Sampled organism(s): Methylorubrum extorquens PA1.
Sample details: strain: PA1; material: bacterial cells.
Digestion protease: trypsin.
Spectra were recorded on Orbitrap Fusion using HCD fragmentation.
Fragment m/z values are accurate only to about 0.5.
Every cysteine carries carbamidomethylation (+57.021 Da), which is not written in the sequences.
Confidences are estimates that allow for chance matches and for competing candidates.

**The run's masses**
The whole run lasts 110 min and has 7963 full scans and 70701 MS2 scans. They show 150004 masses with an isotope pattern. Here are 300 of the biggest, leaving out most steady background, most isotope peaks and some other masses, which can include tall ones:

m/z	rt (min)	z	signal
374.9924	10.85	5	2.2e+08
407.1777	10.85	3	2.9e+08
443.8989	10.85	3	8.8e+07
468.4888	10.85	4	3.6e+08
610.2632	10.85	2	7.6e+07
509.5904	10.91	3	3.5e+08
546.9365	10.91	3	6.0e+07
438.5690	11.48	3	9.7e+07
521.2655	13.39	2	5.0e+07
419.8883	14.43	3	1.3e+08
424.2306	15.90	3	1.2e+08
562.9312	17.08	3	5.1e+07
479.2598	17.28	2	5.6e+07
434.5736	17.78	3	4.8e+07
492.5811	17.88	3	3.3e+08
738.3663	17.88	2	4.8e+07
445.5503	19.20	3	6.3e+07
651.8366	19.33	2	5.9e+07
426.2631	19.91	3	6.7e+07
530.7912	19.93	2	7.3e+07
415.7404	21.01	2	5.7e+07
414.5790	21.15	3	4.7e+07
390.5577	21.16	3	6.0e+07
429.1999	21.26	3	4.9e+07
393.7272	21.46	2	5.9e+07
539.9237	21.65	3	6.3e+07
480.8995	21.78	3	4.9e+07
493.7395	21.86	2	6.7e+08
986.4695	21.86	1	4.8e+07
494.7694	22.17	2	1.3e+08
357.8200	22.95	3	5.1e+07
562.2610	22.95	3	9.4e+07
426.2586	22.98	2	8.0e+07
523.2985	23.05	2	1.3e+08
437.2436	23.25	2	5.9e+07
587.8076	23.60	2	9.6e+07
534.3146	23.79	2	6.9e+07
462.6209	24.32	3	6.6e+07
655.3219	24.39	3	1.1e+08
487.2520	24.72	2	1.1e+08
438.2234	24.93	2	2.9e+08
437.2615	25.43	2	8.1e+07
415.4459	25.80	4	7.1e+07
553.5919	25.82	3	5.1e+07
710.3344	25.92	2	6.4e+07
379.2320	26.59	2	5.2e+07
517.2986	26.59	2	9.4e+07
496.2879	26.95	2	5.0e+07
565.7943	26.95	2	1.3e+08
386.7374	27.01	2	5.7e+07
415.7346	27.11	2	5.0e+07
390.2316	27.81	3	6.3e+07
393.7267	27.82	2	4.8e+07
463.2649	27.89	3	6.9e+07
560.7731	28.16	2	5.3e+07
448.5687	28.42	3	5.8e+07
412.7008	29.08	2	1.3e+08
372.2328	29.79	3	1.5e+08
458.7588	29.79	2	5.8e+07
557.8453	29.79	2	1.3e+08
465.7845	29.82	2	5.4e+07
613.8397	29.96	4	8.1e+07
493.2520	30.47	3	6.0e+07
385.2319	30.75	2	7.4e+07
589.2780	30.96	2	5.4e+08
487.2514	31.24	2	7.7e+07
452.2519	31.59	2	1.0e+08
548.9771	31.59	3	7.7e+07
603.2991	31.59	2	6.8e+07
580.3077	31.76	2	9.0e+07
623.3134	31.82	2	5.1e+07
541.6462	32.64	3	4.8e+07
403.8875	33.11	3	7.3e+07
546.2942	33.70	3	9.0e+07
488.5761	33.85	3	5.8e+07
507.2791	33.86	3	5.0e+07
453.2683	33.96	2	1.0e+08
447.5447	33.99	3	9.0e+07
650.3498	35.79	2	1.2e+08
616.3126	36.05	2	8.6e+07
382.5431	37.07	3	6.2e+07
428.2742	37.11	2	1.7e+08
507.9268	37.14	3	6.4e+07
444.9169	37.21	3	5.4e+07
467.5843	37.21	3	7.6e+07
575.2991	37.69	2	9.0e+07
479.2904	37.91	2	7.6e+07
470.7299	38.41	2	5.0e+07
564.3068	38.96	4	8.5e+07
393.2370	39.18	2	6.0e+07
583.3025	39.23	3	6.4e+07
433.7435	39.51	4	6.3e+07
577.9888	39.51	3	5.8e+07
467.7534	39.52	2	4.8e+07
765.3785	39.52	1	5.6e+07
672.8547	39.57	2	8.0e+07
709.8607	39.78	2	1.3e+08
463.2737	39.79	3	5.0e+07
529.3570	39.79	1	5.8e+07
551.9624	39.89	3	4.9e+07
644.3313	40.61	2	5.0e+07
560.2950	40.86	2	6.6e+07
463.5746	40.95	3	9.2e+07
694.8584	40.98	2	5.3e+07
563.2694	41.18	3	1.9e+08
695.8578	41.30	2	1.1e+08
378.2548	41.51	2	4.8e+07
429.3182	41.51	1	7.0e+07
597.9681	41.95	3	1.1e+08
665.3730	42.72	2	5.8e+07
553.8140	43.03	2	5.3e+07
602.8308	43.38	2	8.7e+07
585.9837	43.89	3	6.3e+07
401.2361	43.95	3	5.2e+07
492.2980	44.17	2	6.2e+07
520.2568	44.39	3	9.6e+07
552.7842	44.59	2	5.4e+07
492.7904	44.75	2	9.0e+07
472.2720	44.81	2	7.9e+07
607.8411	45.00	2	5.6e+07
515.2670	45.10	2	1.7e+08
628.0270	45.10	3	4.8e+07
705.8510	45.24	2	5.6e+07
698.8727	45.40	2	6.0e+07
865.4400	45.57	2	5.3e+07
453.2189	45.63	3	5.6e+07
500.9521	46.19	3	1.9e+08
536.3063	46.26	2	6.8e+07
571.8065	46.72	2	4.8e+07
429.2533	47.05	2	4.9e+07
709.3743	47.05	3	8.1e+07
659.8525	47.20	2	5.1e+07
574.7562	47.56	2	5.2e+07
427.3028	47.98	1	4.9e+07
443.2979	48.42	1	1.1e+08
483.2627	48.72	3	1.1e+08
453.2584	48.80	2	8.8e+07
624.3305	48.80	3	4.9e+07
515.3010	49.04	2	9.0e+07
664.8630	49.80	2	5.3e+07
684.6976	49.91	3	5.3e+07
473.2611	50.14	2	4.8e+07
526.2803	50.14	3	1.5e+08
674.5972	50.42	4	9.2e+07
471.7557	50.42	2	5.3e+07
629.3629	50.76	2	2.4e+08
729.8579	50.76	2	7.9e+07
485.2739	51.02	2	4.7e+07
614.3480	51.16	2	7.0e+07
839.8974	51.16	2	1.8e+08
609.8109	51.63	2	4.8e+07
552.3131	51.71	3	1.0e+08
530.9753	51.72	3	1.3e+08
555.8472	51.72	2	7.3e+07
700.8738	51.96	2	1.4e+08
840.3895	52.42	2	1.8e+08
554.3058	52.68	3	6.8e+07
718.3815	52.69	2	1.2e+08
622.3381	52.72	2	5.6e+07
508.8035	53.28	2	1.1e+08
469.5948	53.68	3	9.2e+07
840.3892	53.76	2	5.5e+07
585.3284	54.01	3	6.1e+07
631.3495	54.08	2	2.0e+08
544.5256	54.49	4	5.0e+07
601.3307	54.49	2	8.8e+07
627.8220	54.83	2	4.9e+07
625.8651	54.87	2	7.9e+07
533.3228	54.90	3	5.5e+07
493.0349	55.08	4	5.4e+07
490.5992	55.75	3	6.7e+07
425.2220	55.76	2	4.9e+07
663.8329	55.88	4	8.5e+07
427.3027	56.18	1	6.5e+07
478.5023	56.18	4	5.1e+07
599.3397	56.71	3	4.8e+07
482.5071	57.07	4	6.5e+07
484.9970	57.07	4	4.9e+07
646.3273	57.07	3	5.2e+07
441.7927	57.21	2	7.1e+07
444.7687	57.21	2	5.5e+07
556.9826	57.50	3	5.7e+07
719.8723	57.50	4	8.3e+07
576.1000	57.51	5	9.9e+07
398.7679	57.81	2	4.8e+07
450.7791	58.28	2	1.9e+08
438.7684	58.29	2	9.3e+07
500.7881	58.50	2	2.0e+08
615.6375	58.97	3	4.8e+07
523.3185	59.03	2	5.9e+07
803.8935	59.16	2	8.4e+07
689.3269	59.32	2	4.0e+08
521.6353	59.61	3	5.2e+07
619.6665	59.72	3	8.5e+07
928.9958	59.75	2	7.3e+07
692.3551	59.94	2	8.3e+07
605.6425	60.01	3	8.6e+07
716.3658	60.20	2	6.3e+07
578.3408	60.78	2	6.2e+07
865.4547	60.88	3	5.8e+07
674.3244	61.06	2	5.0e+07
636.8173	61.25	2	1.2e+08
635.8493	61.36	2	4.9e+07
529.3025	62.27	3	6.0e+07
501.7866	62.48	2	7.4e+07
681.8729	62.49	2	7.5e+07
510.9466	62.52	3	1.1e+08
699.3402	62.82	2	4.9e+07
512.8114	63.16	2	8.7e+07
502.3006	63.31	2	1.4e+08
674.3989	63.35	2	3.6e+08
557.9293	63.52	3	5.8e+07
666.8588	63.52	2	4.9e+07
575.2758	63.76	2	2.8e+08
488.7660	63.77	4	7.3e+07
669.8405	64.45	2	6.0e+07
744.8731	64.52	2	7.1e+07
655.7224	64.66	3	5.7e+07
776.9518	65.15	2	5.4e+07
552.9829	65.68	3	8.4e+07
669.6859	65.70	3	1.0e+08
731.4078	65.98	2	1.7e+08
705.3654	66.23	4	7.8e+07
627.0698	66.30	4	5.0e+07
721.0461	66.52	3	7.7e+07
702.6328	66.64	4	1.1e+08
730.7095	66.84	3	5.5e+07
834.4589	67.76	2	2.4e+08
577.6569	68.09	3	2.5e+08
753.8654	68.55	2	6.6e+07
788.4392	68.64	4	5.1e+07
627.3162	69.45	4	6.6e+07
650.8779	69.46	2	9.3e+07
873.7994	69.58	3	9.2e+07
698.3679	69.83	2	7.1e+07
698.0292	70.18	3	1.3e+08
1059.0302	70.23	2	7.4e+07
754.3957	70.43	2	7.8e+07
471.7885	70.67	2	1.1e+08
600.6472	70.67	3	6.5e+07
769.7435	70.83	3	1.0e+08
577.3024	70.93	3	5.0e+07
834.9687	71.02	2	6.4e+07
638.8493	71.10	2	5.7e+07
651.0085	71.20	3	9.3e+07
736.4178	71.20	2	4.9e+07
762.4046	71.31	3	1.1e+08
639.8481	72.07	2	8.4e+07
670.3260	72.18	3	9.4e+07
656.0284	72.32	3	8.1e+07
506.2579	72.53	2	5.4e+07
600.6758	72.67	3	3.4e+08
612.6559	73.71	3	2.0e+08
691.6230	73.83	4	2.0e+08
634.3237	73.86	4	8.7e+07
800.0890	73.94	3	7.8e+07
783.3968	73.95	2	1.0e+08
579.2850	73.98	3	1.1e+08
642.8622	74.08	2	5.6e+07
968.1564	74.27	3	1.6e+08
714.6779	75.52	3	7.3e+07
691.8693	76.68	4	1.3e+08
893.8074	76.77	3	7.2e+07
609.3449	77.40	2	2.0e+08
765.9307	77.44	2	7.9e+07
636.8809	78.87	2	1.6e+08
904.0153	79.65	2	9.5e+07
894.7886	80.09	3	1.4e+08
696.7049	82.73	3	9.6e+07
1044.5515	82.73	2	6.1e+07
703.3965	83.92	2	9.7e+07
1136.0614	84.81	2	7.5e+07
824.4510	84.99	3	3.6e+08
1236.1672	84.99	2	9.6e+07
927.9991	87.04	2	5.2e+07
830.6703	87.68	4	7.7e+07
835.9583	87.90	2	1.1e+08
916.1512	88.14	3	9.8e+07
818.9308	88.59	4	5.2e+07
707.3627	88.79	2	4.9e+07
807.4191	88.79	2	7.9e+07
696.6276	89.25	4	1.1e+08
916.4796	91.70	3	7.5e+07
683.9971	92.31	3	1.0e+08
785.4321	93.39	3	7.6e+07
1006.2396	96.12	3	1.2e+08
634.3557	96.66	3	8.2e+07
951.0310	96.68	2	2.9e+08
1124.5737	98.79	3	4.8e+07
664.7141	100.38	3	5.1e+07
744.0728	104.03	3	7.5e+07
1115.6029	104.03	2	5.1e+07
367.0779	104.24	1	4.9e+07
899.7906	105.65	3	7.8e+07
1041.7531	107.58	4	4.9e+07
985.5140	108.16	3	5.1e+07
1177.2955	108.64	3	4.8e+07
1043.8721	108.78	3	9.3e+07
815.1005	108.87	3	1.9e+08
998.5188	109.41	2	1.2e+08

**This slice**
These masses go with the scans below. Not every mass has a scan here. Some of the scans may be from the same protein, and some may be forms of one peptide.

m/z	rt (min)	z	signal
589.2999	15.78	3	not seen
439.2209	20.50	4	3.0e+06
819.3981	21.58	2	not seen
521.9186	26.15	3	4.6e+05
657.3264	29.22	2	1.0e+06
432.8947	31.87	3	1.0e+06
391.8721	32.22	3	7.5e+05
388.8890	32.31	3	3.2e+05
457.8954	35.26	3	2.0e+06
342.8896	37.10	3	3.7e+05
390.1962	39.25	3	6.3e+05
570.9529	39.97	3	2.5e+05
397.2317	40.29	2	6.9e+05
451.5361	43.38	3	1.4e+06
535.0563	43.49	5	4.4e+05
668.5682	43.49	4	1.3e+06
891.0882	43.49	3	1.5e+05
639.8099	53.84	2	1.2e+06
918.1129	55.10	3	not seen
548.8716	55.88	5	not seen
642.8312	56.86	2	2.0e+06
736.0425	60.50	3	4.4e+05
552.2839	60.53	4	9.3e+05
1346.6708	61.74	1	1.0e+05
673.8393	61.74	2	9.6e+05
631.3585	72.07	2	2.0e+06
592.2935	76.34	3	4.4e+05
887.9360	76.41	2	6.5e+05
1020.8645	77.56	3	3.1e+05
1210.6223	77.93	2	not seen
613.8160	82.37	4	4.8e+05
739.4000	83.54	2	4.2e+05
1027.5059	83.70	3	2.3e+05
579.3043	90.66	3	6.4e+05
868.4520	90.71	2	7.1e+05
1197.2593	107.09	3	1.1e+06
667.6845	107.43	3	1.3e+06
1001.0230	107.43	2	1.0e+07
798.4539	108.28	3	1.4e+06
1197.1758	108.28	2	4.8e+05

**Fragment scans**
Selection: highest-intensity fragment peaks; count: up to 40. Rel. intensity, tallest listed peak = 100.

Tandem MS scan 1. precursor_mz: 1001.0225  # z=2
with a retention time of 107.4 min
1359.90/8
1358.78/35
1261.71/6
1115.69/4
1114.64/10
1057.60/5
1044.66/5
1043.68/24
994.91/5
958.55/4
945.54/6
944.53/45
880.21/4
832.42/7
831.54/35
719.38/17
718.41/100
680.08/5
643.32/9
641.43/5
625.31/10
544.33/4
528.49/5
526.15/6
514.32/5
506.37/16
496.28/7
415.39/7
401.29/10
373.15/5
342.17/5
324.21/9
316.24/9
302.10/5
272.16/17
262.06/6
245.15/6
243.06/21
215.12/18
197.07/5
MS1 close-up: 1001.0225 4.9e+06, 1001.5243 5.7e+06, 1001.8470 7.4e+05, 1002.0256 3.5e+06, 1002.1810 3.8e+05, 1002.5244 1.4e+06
Fragment ions:
215.12: a2
243.06: b2
245.15: y2-NH3
262.06: y2
324.21: b3-H2O
342.17: b3
496.28: b5-H2O
506.37: y4
514.32: b5
625.31: b6-H2O
643.32: b6
680.08: y12++
718.41: y6
719.38: y6 isotope
831.54: y7
832.42: y7 isotope
880.21: y16++
944.53: y8
945.54: y8 isotope
958.55: b9
1043.68: y9
1044.66: y9 isotope
1057.60: b10
1114.64: y10
1115.69: y10 isotope
1261.71: y11
1358.78: y12
1359.90: y12 isotope
Likeliest peptide: EIVGDEPFAVLLPDMLSR
Confidence: high, 99%
Runners-up: n/a
From: UTP--glucose-1-phosphate uridylyltransferase (Mchl_3598, B7KVL0, Methylorubrum extorquens)

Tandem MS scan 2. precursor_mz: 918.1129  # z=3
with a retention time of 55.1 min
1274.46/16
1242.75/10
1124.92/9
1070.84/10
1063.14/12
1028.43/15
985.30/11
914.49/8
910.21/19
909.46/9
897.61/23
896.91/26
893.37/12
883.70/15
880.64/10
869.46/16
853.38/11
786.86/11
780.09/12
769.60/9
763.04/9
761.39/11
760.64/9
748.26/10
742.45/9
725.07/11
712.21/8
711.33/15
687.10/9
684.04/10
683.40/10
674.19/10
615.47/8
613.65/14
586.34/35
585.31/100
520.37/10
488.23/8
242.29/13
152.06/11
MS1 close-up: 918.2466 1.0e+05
Fragment ions:
488.23: y4
585.31: y5
586.34: y5 isotope
683.40: y13++
748.26: a8
769.60: y7
897.61: y8
1028.43: b22++
Likeliest peptide: DGAKDGTMSEAPVAGPGSNIQALPPSER
Confidence: fairly high, 90%
Runners-up: n/a
From: Cytochrome c-type biogenesis protein CycH (cycH, A0A2N9AV74, Methylorubrum extorquens)

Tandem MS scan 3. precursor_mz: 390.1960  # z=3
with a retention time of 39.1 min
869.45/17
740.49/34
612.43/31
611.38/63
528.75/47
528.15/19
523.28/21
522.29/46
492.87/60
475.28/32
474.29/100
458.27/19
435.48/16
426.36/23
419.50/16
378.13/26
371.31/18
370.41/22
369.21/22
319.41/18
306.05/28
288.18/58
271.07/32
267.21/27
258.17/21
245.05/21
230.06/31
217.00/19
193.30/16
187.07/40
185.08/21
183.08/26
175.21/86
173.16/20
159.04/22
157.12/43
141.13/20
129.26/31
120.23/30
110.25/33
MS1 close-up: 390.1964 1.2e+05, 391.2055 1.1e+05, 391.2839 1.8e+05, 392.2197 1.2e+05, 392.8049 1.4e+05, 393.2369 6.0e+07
Fragment ions:
110.25: H immonium
157.12: a2 or y1-H2O
159.04: W immonium
175.21: y1
185.08: b2
288.18: y2
306.05: y4++
426.36: y6-H2O++
435.48: y6++
474.29: y3
475.28: y3 isotope
492.87: y7++
528.15: y8++
611.38: y4
612.43: y4 isotope
740.49: y5
869.45: y6
Likeliest peptide: IADEEHWLR
Confidence: high, 99%
Runners-up: n/a
From: ATP-binding protein Uup (uup, A0AAX3W9Y0, Methylorubrum extorquens)

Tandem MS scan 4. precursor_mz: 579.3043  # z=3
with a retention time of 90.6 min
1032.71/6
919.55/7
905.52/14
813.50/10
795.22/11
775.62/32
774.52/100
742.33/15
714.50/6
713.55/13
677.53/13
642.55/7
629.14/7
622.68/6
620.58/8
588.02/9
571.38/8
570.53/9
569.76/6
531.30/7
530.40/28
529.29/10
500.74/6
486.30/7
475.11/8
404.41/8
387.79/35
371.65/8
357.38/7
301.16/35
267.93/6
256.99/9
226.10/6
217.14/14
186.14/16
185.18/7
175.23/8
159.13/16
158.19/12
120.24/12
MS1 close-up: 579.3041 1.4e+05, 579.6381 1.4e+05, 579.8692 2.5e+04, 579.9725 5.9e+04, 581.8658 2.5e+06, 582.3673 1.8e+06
Fragment ions:
120.24: F immonium
158.19: a2 or y1-NH3
175.23: y1
186.14: b2
256.99: b3
387.79: y7++
404.41: b4
475.11: b5
530.40: y5 or b11++
677.53: y6
774.52: y7
775.62: y7 isotope
813.50: b9-H2O
905.52: y8
Likeliest peptide: NAAFALATAMPFGLNAR
Confidence: high, 99%
Runners-up: n/a
From: TRAP transporter substrate-binding protein (KEC54_14330, A0AAX3W8Q1, Methylorubrum extorquens)

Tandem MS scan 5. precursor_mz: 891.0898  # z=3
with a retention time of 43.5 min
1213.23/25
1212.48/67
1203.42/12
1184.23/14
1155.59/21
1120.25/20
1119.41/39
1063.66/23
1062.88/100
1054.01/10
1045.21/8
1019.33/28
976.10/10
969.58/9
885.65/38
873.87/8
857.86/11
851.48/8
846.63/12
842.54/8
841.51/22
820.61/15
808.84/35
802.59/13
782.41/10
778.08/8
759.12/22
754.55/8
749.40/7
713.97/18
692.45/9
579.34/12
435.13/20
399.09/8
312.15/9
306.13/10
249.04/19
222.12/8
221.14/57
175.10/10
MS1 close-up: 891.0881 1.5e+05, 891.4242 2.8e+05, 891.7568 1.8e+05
Fragment ions:
175.10: y1
221.14: a2
249.04: b2
306.13: b3
312.15: y2
399.09: y3
435.13: b4
692.45: b13-H2O++
713.97: y13++
754.55: y7
759.12: b14++
782.41: y14++
808.84: y22+++
841.51: y8
842.54: y8 isotope
846.63: y15++
851.48: b8 or y23-H2O+++
969.58: y9
1019.33: y18++
1045.21: b19++
1062.88: y19++
1119.41: y20++
1155.59: y10
1212.48: y22++
Likeliest peptide: TFGEISSEEKHGVDWQSGNALSHR
Confidence: high, 99%
Runners-up: n/a
From: dITP/XTP pyrophosphatase (TK0001_6056, A0A2N9AZ69, Methylorubrum extorquens)

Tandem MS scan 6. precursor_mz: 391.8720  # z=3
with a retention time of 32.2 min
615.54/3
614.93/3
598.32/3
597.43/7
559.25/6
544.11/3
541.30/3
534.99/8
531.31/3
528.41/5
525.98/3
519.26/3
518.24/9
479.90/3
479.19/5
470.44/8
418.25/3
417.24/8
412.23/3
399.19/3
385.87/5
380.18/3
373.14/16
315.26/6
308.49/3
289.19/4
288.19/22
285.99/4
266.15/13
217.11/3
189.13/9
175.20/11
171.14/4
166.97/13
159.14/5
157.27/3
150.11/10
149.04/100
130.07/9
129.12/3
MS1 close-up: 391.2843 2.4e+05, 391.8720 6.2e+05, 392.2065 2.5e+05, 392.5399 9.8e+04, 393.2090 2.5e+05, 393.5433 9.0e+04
Fragment ions:
159.14: W immonium
175.20: y1
189.13: a2
217.11: b2
288.19: y2
373.14: b3
399.19: y3-H2O
417.24: y3
470.44: y7-H2O++
518.24: y4
519.26: y4 isotope
559.25: b4
Likeliest peptide: SERWPTEIR
Confidence: high, 99%
Runners-up: n/a
From: DUF971 domain-containing protein (KEC54_14940, A0AAX3WR47, Methylorubrum extorquens)

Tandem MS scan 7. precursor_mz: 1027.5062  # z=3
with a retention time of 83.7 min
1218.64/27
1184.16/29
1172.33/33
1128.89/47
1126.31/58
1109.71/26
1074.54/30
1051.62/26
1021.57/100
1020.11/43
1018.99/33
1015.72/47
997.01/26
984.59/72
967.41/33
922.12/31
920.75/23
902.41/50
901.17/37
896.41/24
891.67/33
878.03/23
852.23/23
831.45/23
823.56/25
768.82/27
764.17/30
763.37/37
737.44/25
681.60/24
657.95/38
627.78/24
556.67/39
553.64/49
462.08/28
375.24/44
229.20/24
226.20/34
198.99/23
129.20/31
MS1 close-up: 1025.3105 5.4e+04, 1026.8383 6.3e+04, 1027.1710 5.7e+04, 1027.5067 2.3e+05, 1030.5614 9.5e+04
Fragment ions: -
Likeliest peptide: unassigned

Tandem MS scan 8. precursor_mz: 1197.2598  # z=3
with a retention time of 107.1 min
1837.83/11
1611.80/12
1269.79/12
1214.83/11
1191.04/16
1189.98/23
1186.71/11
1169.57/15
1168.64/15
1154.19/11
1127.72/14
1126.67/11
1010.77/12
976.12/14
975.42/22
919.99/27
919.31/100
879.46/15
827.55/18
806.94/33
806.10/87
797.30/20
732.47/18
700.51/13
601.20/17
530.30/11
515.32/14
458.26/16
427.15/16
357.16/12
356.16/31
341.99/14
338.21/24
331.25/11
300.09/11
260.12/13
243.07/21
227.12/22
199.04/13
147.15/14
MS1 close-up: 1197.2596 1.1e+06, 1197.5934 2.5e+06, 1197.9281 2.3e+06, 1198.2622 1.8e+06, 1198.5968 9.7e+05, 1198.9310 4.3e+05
Fragment ions:
147.15: y1
243.07: b2
260.12: y2
331.25: y3
338.21: b3-H2O
356.16: b3
427.15: b4
732.47: y7
806.10: y15++
827.55: b8
879.46: y8
919.31: y17++
975.42: y18++
1126.67: b11
1168.64: y11
1269.79: y12
Likeliest peptide: ELLAPFGVEAVSAGELGLPEPDETGTMFSENAAIK
Confidence: fairly high, 90%
Runners-up: n/a
From: dITP/XTP pyrophosphatase (TK0001_6056, A0A2N9AZ69, Methylorubrum extorquens)

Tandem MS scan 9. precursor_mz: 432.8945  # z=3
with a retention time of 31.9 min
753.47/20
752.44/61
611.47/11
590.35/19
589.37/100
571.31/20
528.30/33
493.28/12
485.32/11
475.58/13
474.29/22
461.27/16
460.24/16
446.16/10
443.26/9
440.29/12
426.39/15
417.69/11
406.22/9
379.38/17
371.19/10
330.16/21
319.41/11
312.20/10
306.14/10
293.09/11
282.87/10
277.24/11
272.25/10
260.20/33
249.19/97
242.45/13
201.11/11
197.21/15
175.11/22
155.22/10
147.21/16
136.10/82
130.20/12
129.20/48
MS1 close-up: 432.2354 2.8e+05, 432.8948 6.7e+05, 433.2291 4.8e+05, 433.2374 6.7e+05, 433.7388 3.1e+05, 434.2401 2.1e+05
Against scan 3, this peptide measures about 128.10 Da heavier. Recurring here: scan 3's y1, y3, y4, y4++ and y8++.
Fragment ions:
175.11: y1
306.14: y4++
371.19: y5++
474.29: y3
528.30: y8++
611.47: y4
Likeliest peptide: KIADEEHWLR
Confidence: high, 98%
Runners-up: n/a
From: ATP-binding protein Uup (uup, A0AAX3W9Y0, Methylorubrum extorquens)

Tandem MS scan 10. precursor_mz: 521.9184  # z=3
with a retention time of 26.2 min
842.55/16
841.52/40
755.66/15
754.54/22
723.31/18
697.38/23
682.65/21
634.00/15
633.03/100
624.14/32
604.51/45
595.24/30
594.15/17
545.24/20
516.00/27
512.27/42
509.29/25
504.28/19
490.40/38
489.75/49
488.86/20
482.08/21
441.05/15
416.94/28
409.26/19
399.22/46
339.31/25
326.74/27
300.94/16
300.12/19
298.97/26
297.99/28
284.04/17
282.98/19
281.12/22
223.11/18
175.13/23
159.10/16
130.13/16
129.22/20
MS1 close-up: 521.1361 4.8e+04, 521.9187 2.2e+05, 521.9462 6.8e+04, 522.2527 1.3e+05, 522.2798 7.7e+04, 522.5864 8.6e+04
Relative to scan 5, this peptide measures about 1107.51 Da lighter. Shared peaks include scan 5's y1, y3, y7 and y8.
Fragment ions:
159.10: W immonium
175.13: y1
399.22: y3
409.26: b4
512.27: y4
516.00: prec-H2O+++
595.24: b5
697.38: y6
723.31: b6
754.54: y7
841.52: y8
842.55: y8 isotope
Likeliest peptide: HGVDWQSGNALSHR
Confidence: high, 99%
Runners-up: n/a
From: dITP/XTP pyrophosphatase (TK0001_6056, A0A2N9AZ69, Methylorubrum extorquens)

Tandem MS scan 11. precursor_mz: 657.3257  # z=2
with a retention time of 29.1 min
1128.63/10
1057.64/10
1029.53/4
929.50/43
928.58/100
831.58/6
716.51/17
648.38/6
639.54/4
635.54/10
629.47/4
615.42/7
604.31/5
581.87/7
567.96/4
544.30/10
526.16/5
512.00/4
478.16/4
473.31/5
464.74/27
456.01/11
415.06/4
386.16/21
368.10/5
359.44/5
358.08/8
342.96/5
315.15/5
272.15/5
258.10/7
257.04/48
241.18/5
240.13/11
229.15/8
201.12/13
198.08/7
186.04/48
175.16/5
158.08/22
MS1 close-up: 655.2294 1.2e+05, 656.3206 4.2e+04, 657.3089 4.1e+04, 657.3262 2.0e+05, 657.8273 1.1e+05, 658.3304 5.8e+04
Fragment ions:
158.08: a2 or y1-NH3
175.16: y1
186.04: b2
229.15: a3
240.13: b3-NH3
257.04: b3
358.08: a4
359.44: y3
368.10: b4-H2O
386.16: b4
456.01: y9-H2O++
464.74: y9++
473.31: y4
544.30: y5
615.42: y6
648.38: prec-H2O++
716.51: y7
831.58: y8
928.58: y9
929.50: y9 isotope
1057.64: y10
1128.63: y11
Likeliest peptide: NAAEPDTAANAIR
Confidence: high, 99%
Runners-up: n/a
From: Cytochrome c-type biogenesis protein CycH (cycH, A0A2N9AV74, Methylorubrum extorquens)

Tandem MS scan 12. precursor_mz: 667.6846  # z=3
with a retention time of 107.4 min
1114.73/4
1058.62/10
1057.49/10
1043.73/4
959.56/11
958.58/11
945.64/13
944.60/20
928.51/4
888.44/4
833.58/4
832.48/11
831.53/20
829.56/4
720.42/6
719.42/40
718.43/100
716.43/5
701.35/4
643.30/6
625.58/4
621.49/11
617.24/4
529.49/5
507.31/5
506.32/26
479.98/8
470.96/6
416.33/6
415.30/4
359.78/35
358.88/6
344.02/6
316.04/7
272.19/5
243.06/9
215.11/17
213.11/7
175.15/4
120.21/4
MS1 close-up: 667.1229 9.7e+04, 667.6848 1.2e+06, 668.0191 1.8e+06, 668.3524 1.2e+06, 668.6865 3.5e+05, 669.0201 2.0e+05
The same neutral mass as scan 1, at another charge and at about the same time. Recurring here: that scan's b9, b10, y4, y6, y7, y8, y9 and y10.
Fragment ions:
120.21: F immonium
175.15: y1
215.11: a2
243.06: b2
359.78: y6++
416.33: y7++
470.96: b9-H2O++
479.98: b9++
506.32: y4
507.31: y4 isotope
529.49: b10++
621.49: y5
643.30: b6
701.35: y6-NH3
718.43: y6
719.42: y6 isotope
831.53: y7
832.48: y7 isotope
944.60: y8
945.64: y8 isotope
958.58: b9
1043.73: y9
1057.49: b10
1114.73: y10
Likeliest peptide: EIVGDEPFAVLLPDMLSR
Confidence: high, 99%
Runners-up: n/a
From: UTP--glucose-1-phosphate uridylyltransferase (Mchl_3598, B7KVL0, Methylorubrum extorquens)

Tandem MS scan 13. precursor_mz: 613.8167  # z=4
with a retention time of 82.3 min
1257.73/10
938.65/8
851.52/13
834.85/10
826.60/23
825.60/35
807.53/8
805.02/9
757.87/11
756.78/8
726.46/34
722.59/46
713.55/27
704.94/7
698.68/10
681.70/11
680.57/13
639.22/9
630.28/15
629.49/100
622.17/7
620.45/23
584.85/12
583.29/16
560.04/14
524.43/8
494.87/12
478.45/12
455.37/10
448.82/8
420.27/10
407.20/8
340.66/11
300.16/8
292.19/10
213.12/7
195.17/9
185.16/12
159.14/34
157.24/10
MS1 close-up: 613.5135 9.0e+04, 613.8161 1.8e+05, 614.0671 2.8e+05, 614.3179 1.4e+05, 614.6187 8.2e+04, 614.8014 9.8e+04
Fragment ions:
157.24: y1-H2O
159.14: W immonium
420.27: y11+++
455.37: b4
494.87: y8++
524.43: b5-H2O
620.45: y11-H2O++
629.49: y11++
713.55: y12-H2O++
722.59: y12++
726.46: b7
757.87: y13++
807.53: b8-H2O
825.60: b8
826.60: b8 isotope
851.52: y7
938.65: b9
1257.73: y11
Likeliest peptide: AHFVSALVLAWPDGHTELFEGR
Confidence: fairly high, 90%
Runners-up: n/a
From: dITP/XTP pyrophosphatase (TK0001_6056, A0A2N9AZ69, Methylorubrum extorquens)

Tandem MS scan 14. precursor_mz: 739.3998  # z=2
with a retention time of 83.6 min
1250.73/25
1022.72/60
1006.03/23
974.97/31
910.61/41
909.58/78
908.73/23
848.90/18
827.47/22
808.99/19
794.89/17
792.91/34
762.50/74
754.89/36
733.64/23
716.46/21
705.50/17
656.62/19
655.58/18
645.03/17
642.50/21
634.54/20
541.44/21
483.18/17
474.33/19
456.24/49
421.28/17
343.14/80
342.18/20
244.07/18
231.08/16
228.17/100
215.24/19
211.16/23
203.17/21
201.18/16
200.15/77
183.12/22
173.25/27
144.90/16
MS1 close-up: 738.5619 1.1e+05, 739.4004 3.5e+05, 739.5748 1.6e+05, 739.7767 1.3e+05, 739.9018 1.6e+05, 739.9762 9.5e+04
Fragment ions:
200.15: a2
211.16: b2-NH3
228.17: b2
343.14: b3
456.24: b4
541.44: a5
634.54: y6
705.50: y7
716.46: b6
762.50: y8
827.47: b8-NH3
909.58: y9
910.61: y9 isotope
1022.72: y10
1250.73: y12
Likeliest peptide: NLDILFGASESLAK
Confidence: high, 99%
Runners-up: n/a
From: TRAP transporter substrate-binding protein (KEC54_14330, A0AAX3W8Q1, Methylorubrum extorquens)

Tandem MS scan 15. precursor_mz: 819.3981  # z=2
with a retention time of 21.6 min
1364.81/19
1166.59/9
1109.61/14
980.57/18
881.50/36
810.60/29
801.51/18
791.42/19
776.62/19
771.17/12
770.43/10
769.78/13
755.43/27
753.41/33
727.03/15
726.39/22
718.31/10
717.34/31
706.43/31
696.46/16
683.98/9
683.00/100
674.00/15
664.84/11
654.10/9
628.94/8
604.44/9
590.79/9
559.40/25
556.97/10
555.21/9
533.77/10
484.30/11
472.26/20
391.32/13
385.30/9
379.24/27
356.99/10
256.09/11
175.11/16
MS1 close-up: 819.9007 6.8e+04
Fragment ions:
175.11: y1
472.26: y4
559.40: y5
590.79: y11++
674.00: y13-H2O++
683.00: y13++
696.46: y6
717.34: y14-H2O++
726.39: y14++
753.41: y7
810.60: prec-H2O++
881.50: y8
980.57: y9
1109.61: y10
1166.59: b12
1364.81: y13
Likeliest peptide: VSSPSAEVQGHSPAER
Confidence: high, 99%
Runners-up: n/a
From: DUF971 domain-containing protein (KEC54_14940, A0AAX3WR47, Methylorubrum extorquens)

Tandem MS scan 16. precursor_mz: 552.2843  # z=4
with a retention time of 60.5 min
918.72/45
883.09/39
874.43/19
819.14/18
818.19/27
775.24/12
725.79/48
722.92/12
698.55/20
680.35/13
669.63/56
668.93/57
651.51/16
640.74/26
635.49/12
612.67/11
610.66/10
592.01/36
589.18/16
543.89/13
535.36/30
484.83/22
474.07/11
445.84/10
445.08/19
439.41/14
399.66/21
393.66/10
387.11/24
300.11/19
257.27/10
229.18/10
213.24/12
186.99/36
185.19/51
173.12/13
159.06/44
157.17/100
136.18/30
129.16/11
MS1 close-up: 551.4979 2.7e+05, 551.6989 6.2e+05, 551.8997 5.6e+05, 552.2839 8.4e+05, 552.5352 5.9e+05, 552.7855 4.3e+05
Fragment ions:
157.17: a2
159.06: W immonium
185.19: b2
300.11: b3
445.08: y4
589.18: y15+++
592.01: y10++
612.67: y16+++
640.74: y11++
668.93: y12++
725.79: y13++
883.09: y15++
918.72: y16++
Likeliest peptide: ALDAAEWIGPHDDEKLGLQK
Confidence: high, 99%
Runners-up: n/a
From: TRAP transporter substrate-binding protein (KEC54_14330, A0AAX3W8Q1, Methylorubrum extorquens)

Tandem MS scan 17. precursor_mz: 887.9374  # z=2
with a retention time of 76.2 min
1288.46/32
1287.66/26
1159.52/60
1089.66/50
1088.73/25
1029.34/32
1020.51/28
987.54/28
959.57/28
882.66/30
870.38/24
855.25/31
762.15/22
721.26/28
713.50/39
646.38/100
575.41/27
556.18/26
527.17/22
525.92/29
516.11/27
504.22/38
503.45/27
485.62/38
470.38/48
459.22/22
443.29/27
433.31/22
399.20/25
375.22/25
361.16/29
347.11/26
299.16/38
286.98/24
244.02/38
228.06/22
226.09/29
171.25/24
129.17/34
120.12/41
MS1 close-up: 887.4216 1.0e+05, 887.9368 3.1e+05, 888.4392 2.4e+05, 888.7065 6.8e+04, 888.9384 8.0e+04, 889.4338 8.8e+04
Fragment ions:
226.09: b3-H2O
244.02: b3
347.11: a4
375.22: b4
433.31: y3
470.38: b5-H2O
504.22: y4
527.17: b6-H2O
575.41: y5
646.38: y6
959.57: y9
1088.73: y10
1159.52: y11
1287.66: y13
Likeliest peptide: ATAMLGAAEAELAAAEER
Confidence: high, 99%
Runners-up: n/a
From: ATP-binding protein Uup (uup, A0AAX3W9Y0, Methylorubrum extorquens)

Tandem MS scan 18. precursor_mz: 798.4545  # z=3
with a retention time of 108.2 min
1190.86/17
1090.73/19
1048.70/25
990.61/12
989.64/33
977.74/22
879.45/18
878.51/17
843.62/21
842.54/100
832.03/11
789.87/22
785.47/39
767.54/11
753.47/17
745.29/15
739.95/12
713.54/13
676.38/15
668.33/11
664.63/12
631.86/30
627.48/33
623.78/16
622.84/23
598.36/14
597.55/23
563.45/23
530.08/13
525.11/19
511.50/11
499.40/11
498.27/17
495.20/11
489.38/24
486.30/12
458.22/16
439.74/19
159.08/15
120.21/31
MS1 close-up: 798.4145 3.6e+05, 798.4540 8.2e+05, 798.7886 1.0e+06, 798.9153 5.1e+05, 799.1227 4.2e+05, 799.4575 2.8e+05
Fragment ions:
120.21: F immonium
563.45: b6
627.48: y5
664.63: b7
745.29: y14++
767.54: y7-H2O or b15-H2O++
785.47: y7
842.54: y8
843.62: y8 isotope
989.64: y9
990.61: y9 isotope
1090.73: y10
1190.86: b12
Likeliest peptide: AAPPLLTLQDVALTFGGTPLIER
Confidence: fairly high, 90%
Runners-up: n/a
From: ATP-binding protein Uup (uup, A0AAX3W9Y0, Methylorubrum extorquens)

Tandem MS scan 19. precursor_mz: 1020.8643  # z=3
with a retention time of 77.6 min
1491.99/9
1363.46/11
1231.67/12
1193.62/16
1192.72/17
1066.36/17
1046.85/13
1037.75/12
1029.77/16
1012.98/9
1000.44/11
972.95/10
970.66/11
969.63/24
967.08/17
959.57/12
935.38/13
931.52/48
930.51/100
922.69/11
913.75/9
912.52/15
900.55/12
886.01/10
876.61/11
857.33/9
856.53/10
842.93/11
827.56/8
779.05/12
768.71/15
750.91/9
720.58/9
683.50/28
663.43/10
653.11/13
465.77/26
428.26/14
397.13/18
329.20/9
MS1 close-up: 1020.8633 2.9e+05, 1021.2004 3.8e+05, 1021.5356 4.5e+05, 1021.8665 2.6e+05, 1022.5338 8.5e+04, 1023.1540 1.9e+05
Fragment ions:
329.20: b4
428.26: b5
465.77: y9++
663.43: y6
683.50: b14++
720.58: y7
768.71: b16++
856.53: b9
876.61: b18-H2O++
912.52: y17++ or y9-H2O
930.51: y9
931.52: y9 isotope
935.38: b19++ or y27+++
969.63: b10 or y18++
1029.77: y10
1037.75: y20-H2O++
1046.85: y20++
1066.36: b21++
1192.72: y11
1193.62: y11 isotope
Likeliest peptide: LSGAVGDQKIPGNQLGFSVYVPIGTNSEGR
Confidence: fairly high, 90%
Runners-up: n/a
From: Uncharacterized protein (TK0001_3555, A0A2N9AS08, Methylorubrum extorquens)

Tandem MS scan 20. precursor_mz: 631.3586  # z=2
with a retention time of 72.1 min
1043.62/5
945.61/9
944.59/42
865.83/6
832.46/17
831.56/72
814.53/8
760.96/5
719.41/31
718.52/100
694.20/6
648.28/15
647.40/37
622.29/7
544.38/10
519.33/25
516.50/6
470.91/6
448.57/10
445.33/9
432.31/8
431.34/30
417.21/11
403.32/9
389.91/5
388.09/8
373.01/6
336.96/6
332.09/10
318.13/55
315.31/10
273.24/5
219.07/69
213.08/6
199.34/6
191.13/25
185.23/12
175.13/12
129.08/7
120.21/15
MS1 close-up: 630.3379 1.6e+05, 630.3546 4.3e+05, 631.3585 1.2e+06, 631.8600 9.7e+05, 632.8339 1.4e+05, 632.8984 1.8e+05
Fragment ions:
120.21: F immonium
175.13: y1
191.13: a2
219.07: b2
318.13: b3
403.32: a4
431.34: b4
432.31: b4 isotope
516.50: a5
519.33: y4
544.38: b5
622.29: prec-H2O++
647.40: y5
648.28: y5 isotope
718.52: y6
719.41: y6 isotope
831.56: y7
832.46: y7 isotope
944.59: y8
945.61: y8 isotope
1043.62: y9
Likeliest peptide: AFVLLAQACLR
Confidence: high, 99%
Runners-up: n/a
From: dITP/XTP pyrophosphatase (TK0001_6056, A0A2N9AZ69, Methylorubrum extorquens)

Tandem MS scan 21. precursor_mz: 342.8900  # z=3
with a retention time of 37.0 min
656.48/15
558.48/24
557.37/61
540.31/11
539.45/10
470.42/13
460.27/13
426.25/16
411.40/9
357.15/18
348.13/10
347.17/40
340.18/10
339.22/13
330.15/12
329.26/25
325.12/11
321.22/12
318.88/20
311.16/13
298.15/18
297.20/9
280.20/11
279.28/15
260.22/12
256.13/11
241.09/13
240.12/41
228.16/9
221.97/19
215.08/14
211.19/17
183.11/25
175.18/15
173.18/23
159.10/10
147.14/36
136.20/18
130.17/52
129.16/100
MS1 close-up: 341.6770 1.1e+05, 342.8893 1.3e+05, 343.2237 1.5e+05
Fragment ions: -
Likeliest peptide: not identified

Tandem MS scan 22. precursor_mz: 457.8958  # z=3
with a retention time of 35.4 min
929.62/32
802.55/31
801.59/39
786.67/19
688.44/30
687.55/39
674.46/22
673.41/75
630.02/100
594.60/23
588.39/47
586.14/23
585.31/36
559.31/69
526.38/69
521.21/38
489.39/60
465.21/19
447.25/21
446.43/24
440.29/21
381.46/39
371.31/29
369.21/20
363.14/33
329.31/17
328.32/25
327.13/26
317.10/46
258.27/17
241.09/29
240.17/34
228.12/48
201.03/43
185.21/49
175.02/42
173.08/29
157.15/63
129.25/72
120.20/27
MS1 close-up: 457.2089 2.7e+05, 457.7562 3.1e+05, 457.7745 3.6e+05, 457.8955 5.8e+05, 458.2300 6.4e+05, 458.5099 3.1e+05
Fragment ions:
120.20: F immonium
157.15: a2 or y1-H2O
175.02: y1
185.21: b2
363.14: y3
465.21: y7++
526.38: y4
594.60: y9++
630.02: y10++
673.41: y5
674.46: y5 isotope
801.59: y6
929.62: y7
Likeliest peptide: LAEEQKFYGMR
Confidence: high, 99%
Runners-up: n/a
From: UTP--glucose-1-phosphate uridylyltransferase (Mchl_3598, B7KVL0, Methylorubrum extorquens)

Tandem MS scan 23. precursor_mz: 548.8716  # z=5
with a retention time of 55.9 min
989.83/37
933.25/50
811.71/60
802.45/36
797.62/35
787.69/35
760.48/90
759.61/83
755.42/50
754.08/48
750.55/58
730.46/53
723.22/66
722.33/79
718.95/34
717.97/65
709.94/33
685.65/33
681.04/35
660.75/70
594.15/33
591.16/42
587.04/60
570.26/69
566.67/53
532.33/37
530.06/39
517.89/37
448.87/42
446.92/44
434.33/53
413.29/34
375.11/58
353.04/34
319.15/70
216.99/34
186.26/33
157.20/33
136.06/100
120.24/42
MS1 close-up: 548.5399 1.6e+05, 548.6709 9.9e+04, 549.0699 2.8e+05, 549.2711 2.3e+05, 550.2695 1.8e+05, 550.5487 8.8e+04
Fragment ions: -
Likeliest peptide: no peptide assigned

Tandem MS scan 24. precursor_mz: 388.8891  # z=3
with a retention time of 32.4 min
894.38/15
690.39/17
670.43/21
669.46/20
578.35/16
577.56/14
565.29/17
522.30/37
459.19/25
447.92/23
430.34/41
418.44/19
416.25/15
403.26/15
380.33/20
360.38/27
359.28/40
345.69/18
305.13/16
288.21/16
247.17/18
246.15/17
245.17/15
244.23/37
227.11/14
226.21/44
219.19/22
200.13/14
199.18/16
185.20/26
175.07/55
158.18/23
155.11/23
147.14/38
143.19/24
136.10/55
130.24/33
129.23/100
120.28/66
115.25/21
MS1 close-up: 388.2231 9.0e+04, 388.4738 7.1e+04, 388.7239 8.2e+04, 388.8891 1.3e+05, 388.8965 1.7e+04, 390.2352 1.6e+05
Fragment ions:
120.28: F immonium
136.10: Y immonium
143.19: b2
158.18: y1-NH3
175.07: y1
246.15: y2
359.28: y3
447.92: y7++
522.30: y4
669.46: y5
894.38: y7
Likeliest peptide: AAKPQFYLAR
Confidence: high, 99%
Runners-up: n/a
From: Cytochrome c-type biogenesis protein CycH (cycH, A0A2N9AV74, Methylorubrum extorquens)

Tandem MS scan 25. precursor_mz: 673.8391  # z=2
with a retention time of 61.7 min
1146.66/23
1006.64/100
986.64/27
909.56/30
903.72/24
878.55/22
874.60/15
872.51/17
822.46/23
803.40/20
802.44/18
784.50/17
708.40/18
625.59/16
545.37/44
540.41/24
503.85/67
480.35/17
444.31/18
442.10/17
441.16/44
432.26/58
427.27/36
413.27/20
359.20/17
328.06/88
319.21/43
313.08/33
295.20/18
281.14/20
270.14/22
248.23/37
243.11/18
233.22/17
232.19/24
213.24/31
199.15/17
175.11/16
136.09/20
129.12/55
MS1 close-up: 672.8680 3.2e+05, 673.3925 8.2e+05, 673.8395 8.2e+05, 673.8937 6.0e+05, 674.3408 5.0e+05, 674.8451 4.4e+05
Fragment ions:
136.09: Y immonium
175.11: y1
232.19: y2
270.14: b3
319.21: y3
432.26: y4
503.85: y9++
545.37: y5
708.40: y6
802.44: b8
822.46: y7
909.56: y8
1006.64: y9
Likeliest peptide: [Gln->pyro-Glu]-QGTAPSNYIISGR
Confidence: high, 99%
Runners-up: n/a
From: UTP--glucose-1-phosphate uridylyltransferase (Mchl_3598, B7KVL0, Methylorubrum extorquens)

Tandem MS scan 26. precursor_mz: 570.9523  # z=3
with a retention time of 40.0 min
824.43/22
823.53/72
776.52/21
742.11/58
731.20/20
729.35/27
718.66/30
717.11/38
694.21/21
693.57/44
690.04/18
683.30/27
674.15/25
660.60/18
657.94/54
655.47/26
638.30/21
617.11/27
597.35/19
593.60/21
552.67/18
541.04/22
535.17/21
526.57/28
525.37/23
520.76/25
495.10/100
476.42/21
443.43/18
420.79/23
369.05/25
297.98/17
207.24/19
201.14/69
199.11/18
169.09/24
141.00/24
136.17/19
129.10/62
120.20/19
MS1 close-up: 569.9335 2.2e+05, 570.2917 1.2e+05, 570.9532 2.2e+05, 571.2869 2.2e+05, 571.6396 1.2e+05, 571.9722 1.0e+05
Fragment ions:
136.17: Y immonium
201.14: a2
476.42: y9++
495.10: y14+++
593.60: y11++
597.35: b6
655.47: y6
657.94: y12++
693.57: y13++
742.11: y14++
823.53: y8
824.43: y8 isotope
Likeliest peptide: DLPAEAYKPAPNRDGP
Confidence: high, 99%
Runners-up: n/a
From: Cellulose biosynthesis protein BcsN (bcsN, A0AAX3WIP8, Methylorubrum extorquens)

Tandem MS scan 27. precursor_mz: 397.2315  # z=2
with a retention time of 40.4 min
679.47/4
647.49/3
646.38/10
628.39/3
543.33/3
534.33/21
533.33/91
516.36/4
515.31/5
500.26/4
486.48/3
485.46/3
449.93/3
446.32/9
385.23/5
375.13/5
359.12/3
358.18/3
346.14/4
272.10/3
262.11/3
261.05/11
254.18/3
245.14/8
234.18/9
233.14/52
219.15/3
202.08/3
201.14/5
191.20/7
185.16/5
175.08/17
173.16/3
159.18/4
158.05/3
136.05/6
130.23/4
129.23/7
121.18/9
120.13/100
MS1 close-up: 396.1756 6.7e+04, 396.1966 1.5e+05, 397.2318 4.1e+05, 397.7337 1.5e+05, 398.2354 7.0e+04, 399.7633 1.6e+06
Fragment ions:
158.05: y1-NH3
175.08: y1
233.14: a2
245.14: y2-NH3
261.05: b2
358.18: y3-NH3
375.13: y3
446.32: y4
533.33: y5
534.33: y5 isotope
628.39: y6-H2O
646.38: y6
647.49: y6 isotope
Likeliest peptide: FLSALSR
Confidence: high, 99%
Runners-up: n/a
From: ATP-binding protein Uup (uup, A0AAX3W9Y0, Methylorubrum extorquens)

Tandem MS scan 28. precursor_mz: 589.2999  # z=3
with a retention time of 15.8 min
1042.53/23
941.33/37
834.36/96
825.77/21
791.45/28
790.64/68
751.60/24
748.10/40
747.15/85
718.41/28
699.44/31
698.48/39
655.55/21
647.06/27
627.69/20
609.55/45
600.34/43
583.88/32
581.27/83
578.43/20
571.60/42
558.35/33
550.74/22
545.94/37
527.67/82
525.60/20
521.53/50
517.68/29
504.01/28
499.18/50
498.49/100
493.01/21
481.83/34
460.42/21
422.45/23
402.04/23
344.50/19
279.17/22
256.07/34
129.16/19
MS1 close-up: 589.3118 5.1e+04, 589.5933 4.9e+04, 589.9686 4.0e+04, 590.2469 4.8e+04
Relative to scan 15, this peptide measures about 128.10 Da heavier. Moved by the same mass, divided by the ion's charge: that scan's y4 to 600.34 (y5 here), y13++ to 747.15 (y14++ here), y14++ to 790.64 (y15++ here).
Fragment ions:
129.16: y1-H2O
344.50: y6++
498.49: y14+++
527.67: y15+++
583.88: b12++
600.34: y5
698.48: y13++
747.15: y14++
790.64: y15++
834.36: y16++
Likeliest peptide: VSSPSAEVQGHSPAERK
Confidence: fairly high, 90%
Runners-up: n/a
From: DUF971 domain-containing protein (KEC54_14940, A0AAX3WR47, Methylorubrum extorquens)

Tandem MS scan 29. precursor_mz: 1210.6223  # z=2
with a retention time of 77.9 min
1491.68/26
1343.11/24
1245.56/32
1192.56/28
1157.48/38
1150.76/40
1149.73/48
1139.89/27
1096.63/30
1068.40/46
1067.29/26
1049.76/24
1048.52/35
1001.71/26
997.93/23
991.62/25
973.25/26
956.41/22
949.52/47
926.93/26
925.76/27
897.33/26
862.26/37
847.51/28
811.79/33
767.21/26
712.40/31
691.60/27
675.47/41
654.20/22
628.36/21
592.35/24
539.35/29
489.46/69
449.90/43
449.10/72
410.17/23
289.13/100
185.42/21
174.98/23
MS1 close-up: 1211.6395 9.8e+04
Fragment ions:
174.98: y1
289.13: y3
489.46: y5
539.35: b6-H2O
628.36: b7
675.47: y7
847.51: y9
991.62: y11
1048.52: y12
1068.40: y23++
1139.89: b12-H2O
1149.73: y13
1150.76: y13 isotope
1157.48: b12
Likeliest peptide: AVLEGSATVTEVLTGGSGDSVTVGGR selected as M+1
Confidence: fairly high, 90%
Runners-up: n/a
From: ATP-binding protein Uup (uup, A0AAX3W9Y0, Methylorubrum extorquens)

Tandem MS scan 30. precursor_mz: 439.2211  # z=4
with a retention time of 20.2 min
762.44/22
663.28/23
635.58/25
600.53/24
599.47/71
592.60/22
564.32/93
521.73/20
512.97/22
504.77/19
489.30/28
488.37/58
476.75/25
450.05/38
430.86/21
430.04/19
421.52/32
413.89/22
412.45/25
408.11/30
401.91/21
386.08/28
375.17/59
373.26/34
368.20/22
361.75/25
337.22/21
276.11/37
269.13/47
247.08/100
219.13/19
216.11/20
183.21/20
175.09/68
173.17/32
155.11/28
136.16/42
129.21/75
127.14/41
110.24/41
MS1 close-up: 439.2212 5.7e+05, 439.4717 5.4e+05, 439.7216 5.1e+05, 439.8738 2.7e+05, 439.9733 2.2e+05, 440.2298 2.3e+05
Fragment ions: -
Likeliest peptide: no peptide assigned

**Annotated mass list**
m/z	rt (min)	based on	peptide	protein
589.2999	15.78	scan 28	VSSPSAEVQGHSPAERK	DUF971 domain-containing protein (A0AAX3WR47)
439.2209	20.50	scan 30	unknown	-
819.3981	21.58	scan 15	VSSPSAEVQGHSPAER	DUF971 domain-containing protein (A0AAX3WR47)
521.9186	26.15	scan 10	HGVDWQSGNALSHR	dITP/XTP pyrophosphatase (A0A2N9AZ69)
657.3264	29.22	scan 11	NAAEPDTAANAIR	cycH
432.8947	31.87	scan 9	KIADEEHWLR	uup
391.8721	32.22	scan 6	SERWPTEIR	DUF971 domain-containing protein (A0AAX3WR47)
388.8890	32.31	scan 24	AAKPQFYLAR	cycH
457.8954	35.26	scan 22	LAEEQKFYGMR	UTP--glucose-1-phosphate uridylyltransferase (B7KVL0)
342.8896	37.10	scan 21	unknown	-
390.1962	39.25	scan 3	IADEEHWLR	uup
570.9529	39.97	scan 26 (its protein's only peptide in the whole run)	DLPAEAYKPAPNRDGP	bcsN (rests on one peptide)
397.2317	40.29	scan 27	FLSALSR	uup
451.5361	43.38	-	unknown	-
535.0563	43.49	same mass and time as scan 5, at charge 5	TFGEISSEEKHGVDWQSGNALSHR	dITP/XTP pyrophosphatase (A0A2N9AZ69)
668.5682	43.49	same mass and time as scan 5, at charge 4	TFGEISSEEKHGVDWQSGNALSHR	dITP/XTP pyrophosphatase (A0A2N9AZ69)
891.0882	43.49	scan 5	TFGEISSEEKHGVDWQSGNALSHR	dITP/XTP pyrophosphatase (A0A2N9AZ69)
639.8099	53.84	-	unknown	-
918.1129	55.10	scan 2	DGAKDGTMSEAPVAGPGSNIQALPPSER	cycH
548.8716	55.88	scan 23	unknown	-
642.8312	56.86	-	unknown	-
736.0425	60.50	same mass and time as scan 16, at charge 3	ALDAAEWIGPHDDEKLGLQK	TRAP transporter substrate-binding protein (A0AAX3W8Q1)
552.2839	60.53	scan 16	ALDAAEWIGPHDDEKLGLQK	TRAP transporter substrate-binding protein (A0AAX3W8Q1)
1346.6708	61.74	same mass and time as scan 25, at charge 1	[Gln->pyro-Glu]-QGTAPSNYIISGR	UTP--glucose-1-phosphate uridylyltransferase (B7KVL0)
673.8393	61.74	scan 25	[Gln->pyro-Glu]-QGTAPSNYIISGR	UTP--glucose-1-phosphate uridylyltransferase (B7KVL0)
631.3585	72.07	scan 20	AFVLLAQACLR	dITP/XTP pyrophosphatase (A0A2N9AZ69)
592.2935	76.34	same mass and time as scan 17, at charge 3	ATAMLGAAEAELAAAEER	uup
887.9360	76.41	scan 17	ATAMLGAAEAELAAAEER	uup
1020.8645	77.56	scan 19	LSGAVGDQKIPGNQLGFSVYVPIGTNSEGR	Uncharacterized protein (A0A2N9AS08)
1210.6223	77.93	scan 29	AVLEGSATVTEVLTGGSGDSVTVGGR selected as M+1	uup
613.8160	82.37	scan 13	AHFVSALVLAWPDGHTELFEGR	dITP/XTP pyrophosphatase (A0A2N9AZ69)
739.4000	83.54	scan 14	NLDILFGASESLAK	TRAP transporter substrate-binding protein (A0AAX3W8Q1)
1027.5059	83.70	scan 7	unknown	-
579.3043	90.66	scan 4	NAAFALATAMPFGLNAR	TRAP transporter substrate-binding protein (A0AAX3W8Q1)
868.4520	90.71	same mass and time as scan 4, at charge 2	NAAFALATAMPFGLNAR	TRAP transporter substrate-binding protein (A0AAX3W8Q1)
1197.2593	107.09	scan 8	ELLAPFGVEAVSAGELGLPEPDETGTMFSENAAIK	dITP/XTP pyrophosphatase (A0A2N9AZ69)
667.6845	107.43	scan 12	EIVGDEPFAVLLPDMLSR	UTP--glucose-1-phosphate uridylyltransferase (B7KVL0)
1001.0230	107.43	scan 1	EIVGDEPFAVLLPDMLSR	UTP--glucose-1-phosphate uridylyltransferase (B7KVL0)
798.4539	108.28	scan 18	AAPPLLTLQDVALTFGGTPLIER	uup
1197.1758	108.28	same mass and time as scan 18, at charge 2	AAPPLLTLQDVALTFGGTPLIER	uup

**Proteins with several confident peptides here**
- Scans 1, 12, 22 and 25: 3 peptides of UTP--glucose-1-phosphate uridylyltransferase (Mchl_3598, B7KVL0, Methylorubrum extorquens). These scans cover residues 125-142, 197-209 and 240-250 of its 293 residues.
- Scans 2, 11 and 24: 3 peptides of Cytochrome c-type biogenesis protein CycH (cycH, A0A2N9AV74, Methylorubrum extorquens). These scans cover residues 256-265, 332-359 and 450-462 of its 545 residues.
- Scans 3, 9, 17, 18, 27 and 29: 6 peptides of ATP-binding protein Uup (uup, A0AAX3W9Y0, Methylorubrum extorquens). These scans cover residues 2-24, 179-185, 226-235, 356-381 and 577-594 of its 607 residues.
- Scans 4, 14 and 16: 3 peptides of TRAP transporter substrate-binding protein (KEC54_14330, A0AAX3W8Q1, Methylorubrum extorquens). These scans cover residues 53-66, 115-131 and 219-238 of its 373 residues.
- Scans 5, 8, 10, 13 and 20: 5 peptides of dITP/XTP pyrophosphatase (TK0001_6056, A0A2N9AZ69, Methylorubrum extorquens). These scans cover residues 26-60, 123-144, 172-195 and 198-208 of its 211 residues.
- Scans 6, 15 and 28: 3 peptides of DUF971 domain-containing protein (KEC54_14940, A0AAX3WR47, Methylorubrum extorquens). These scans cover residues 2-10 and 37-53 of its 142 residues.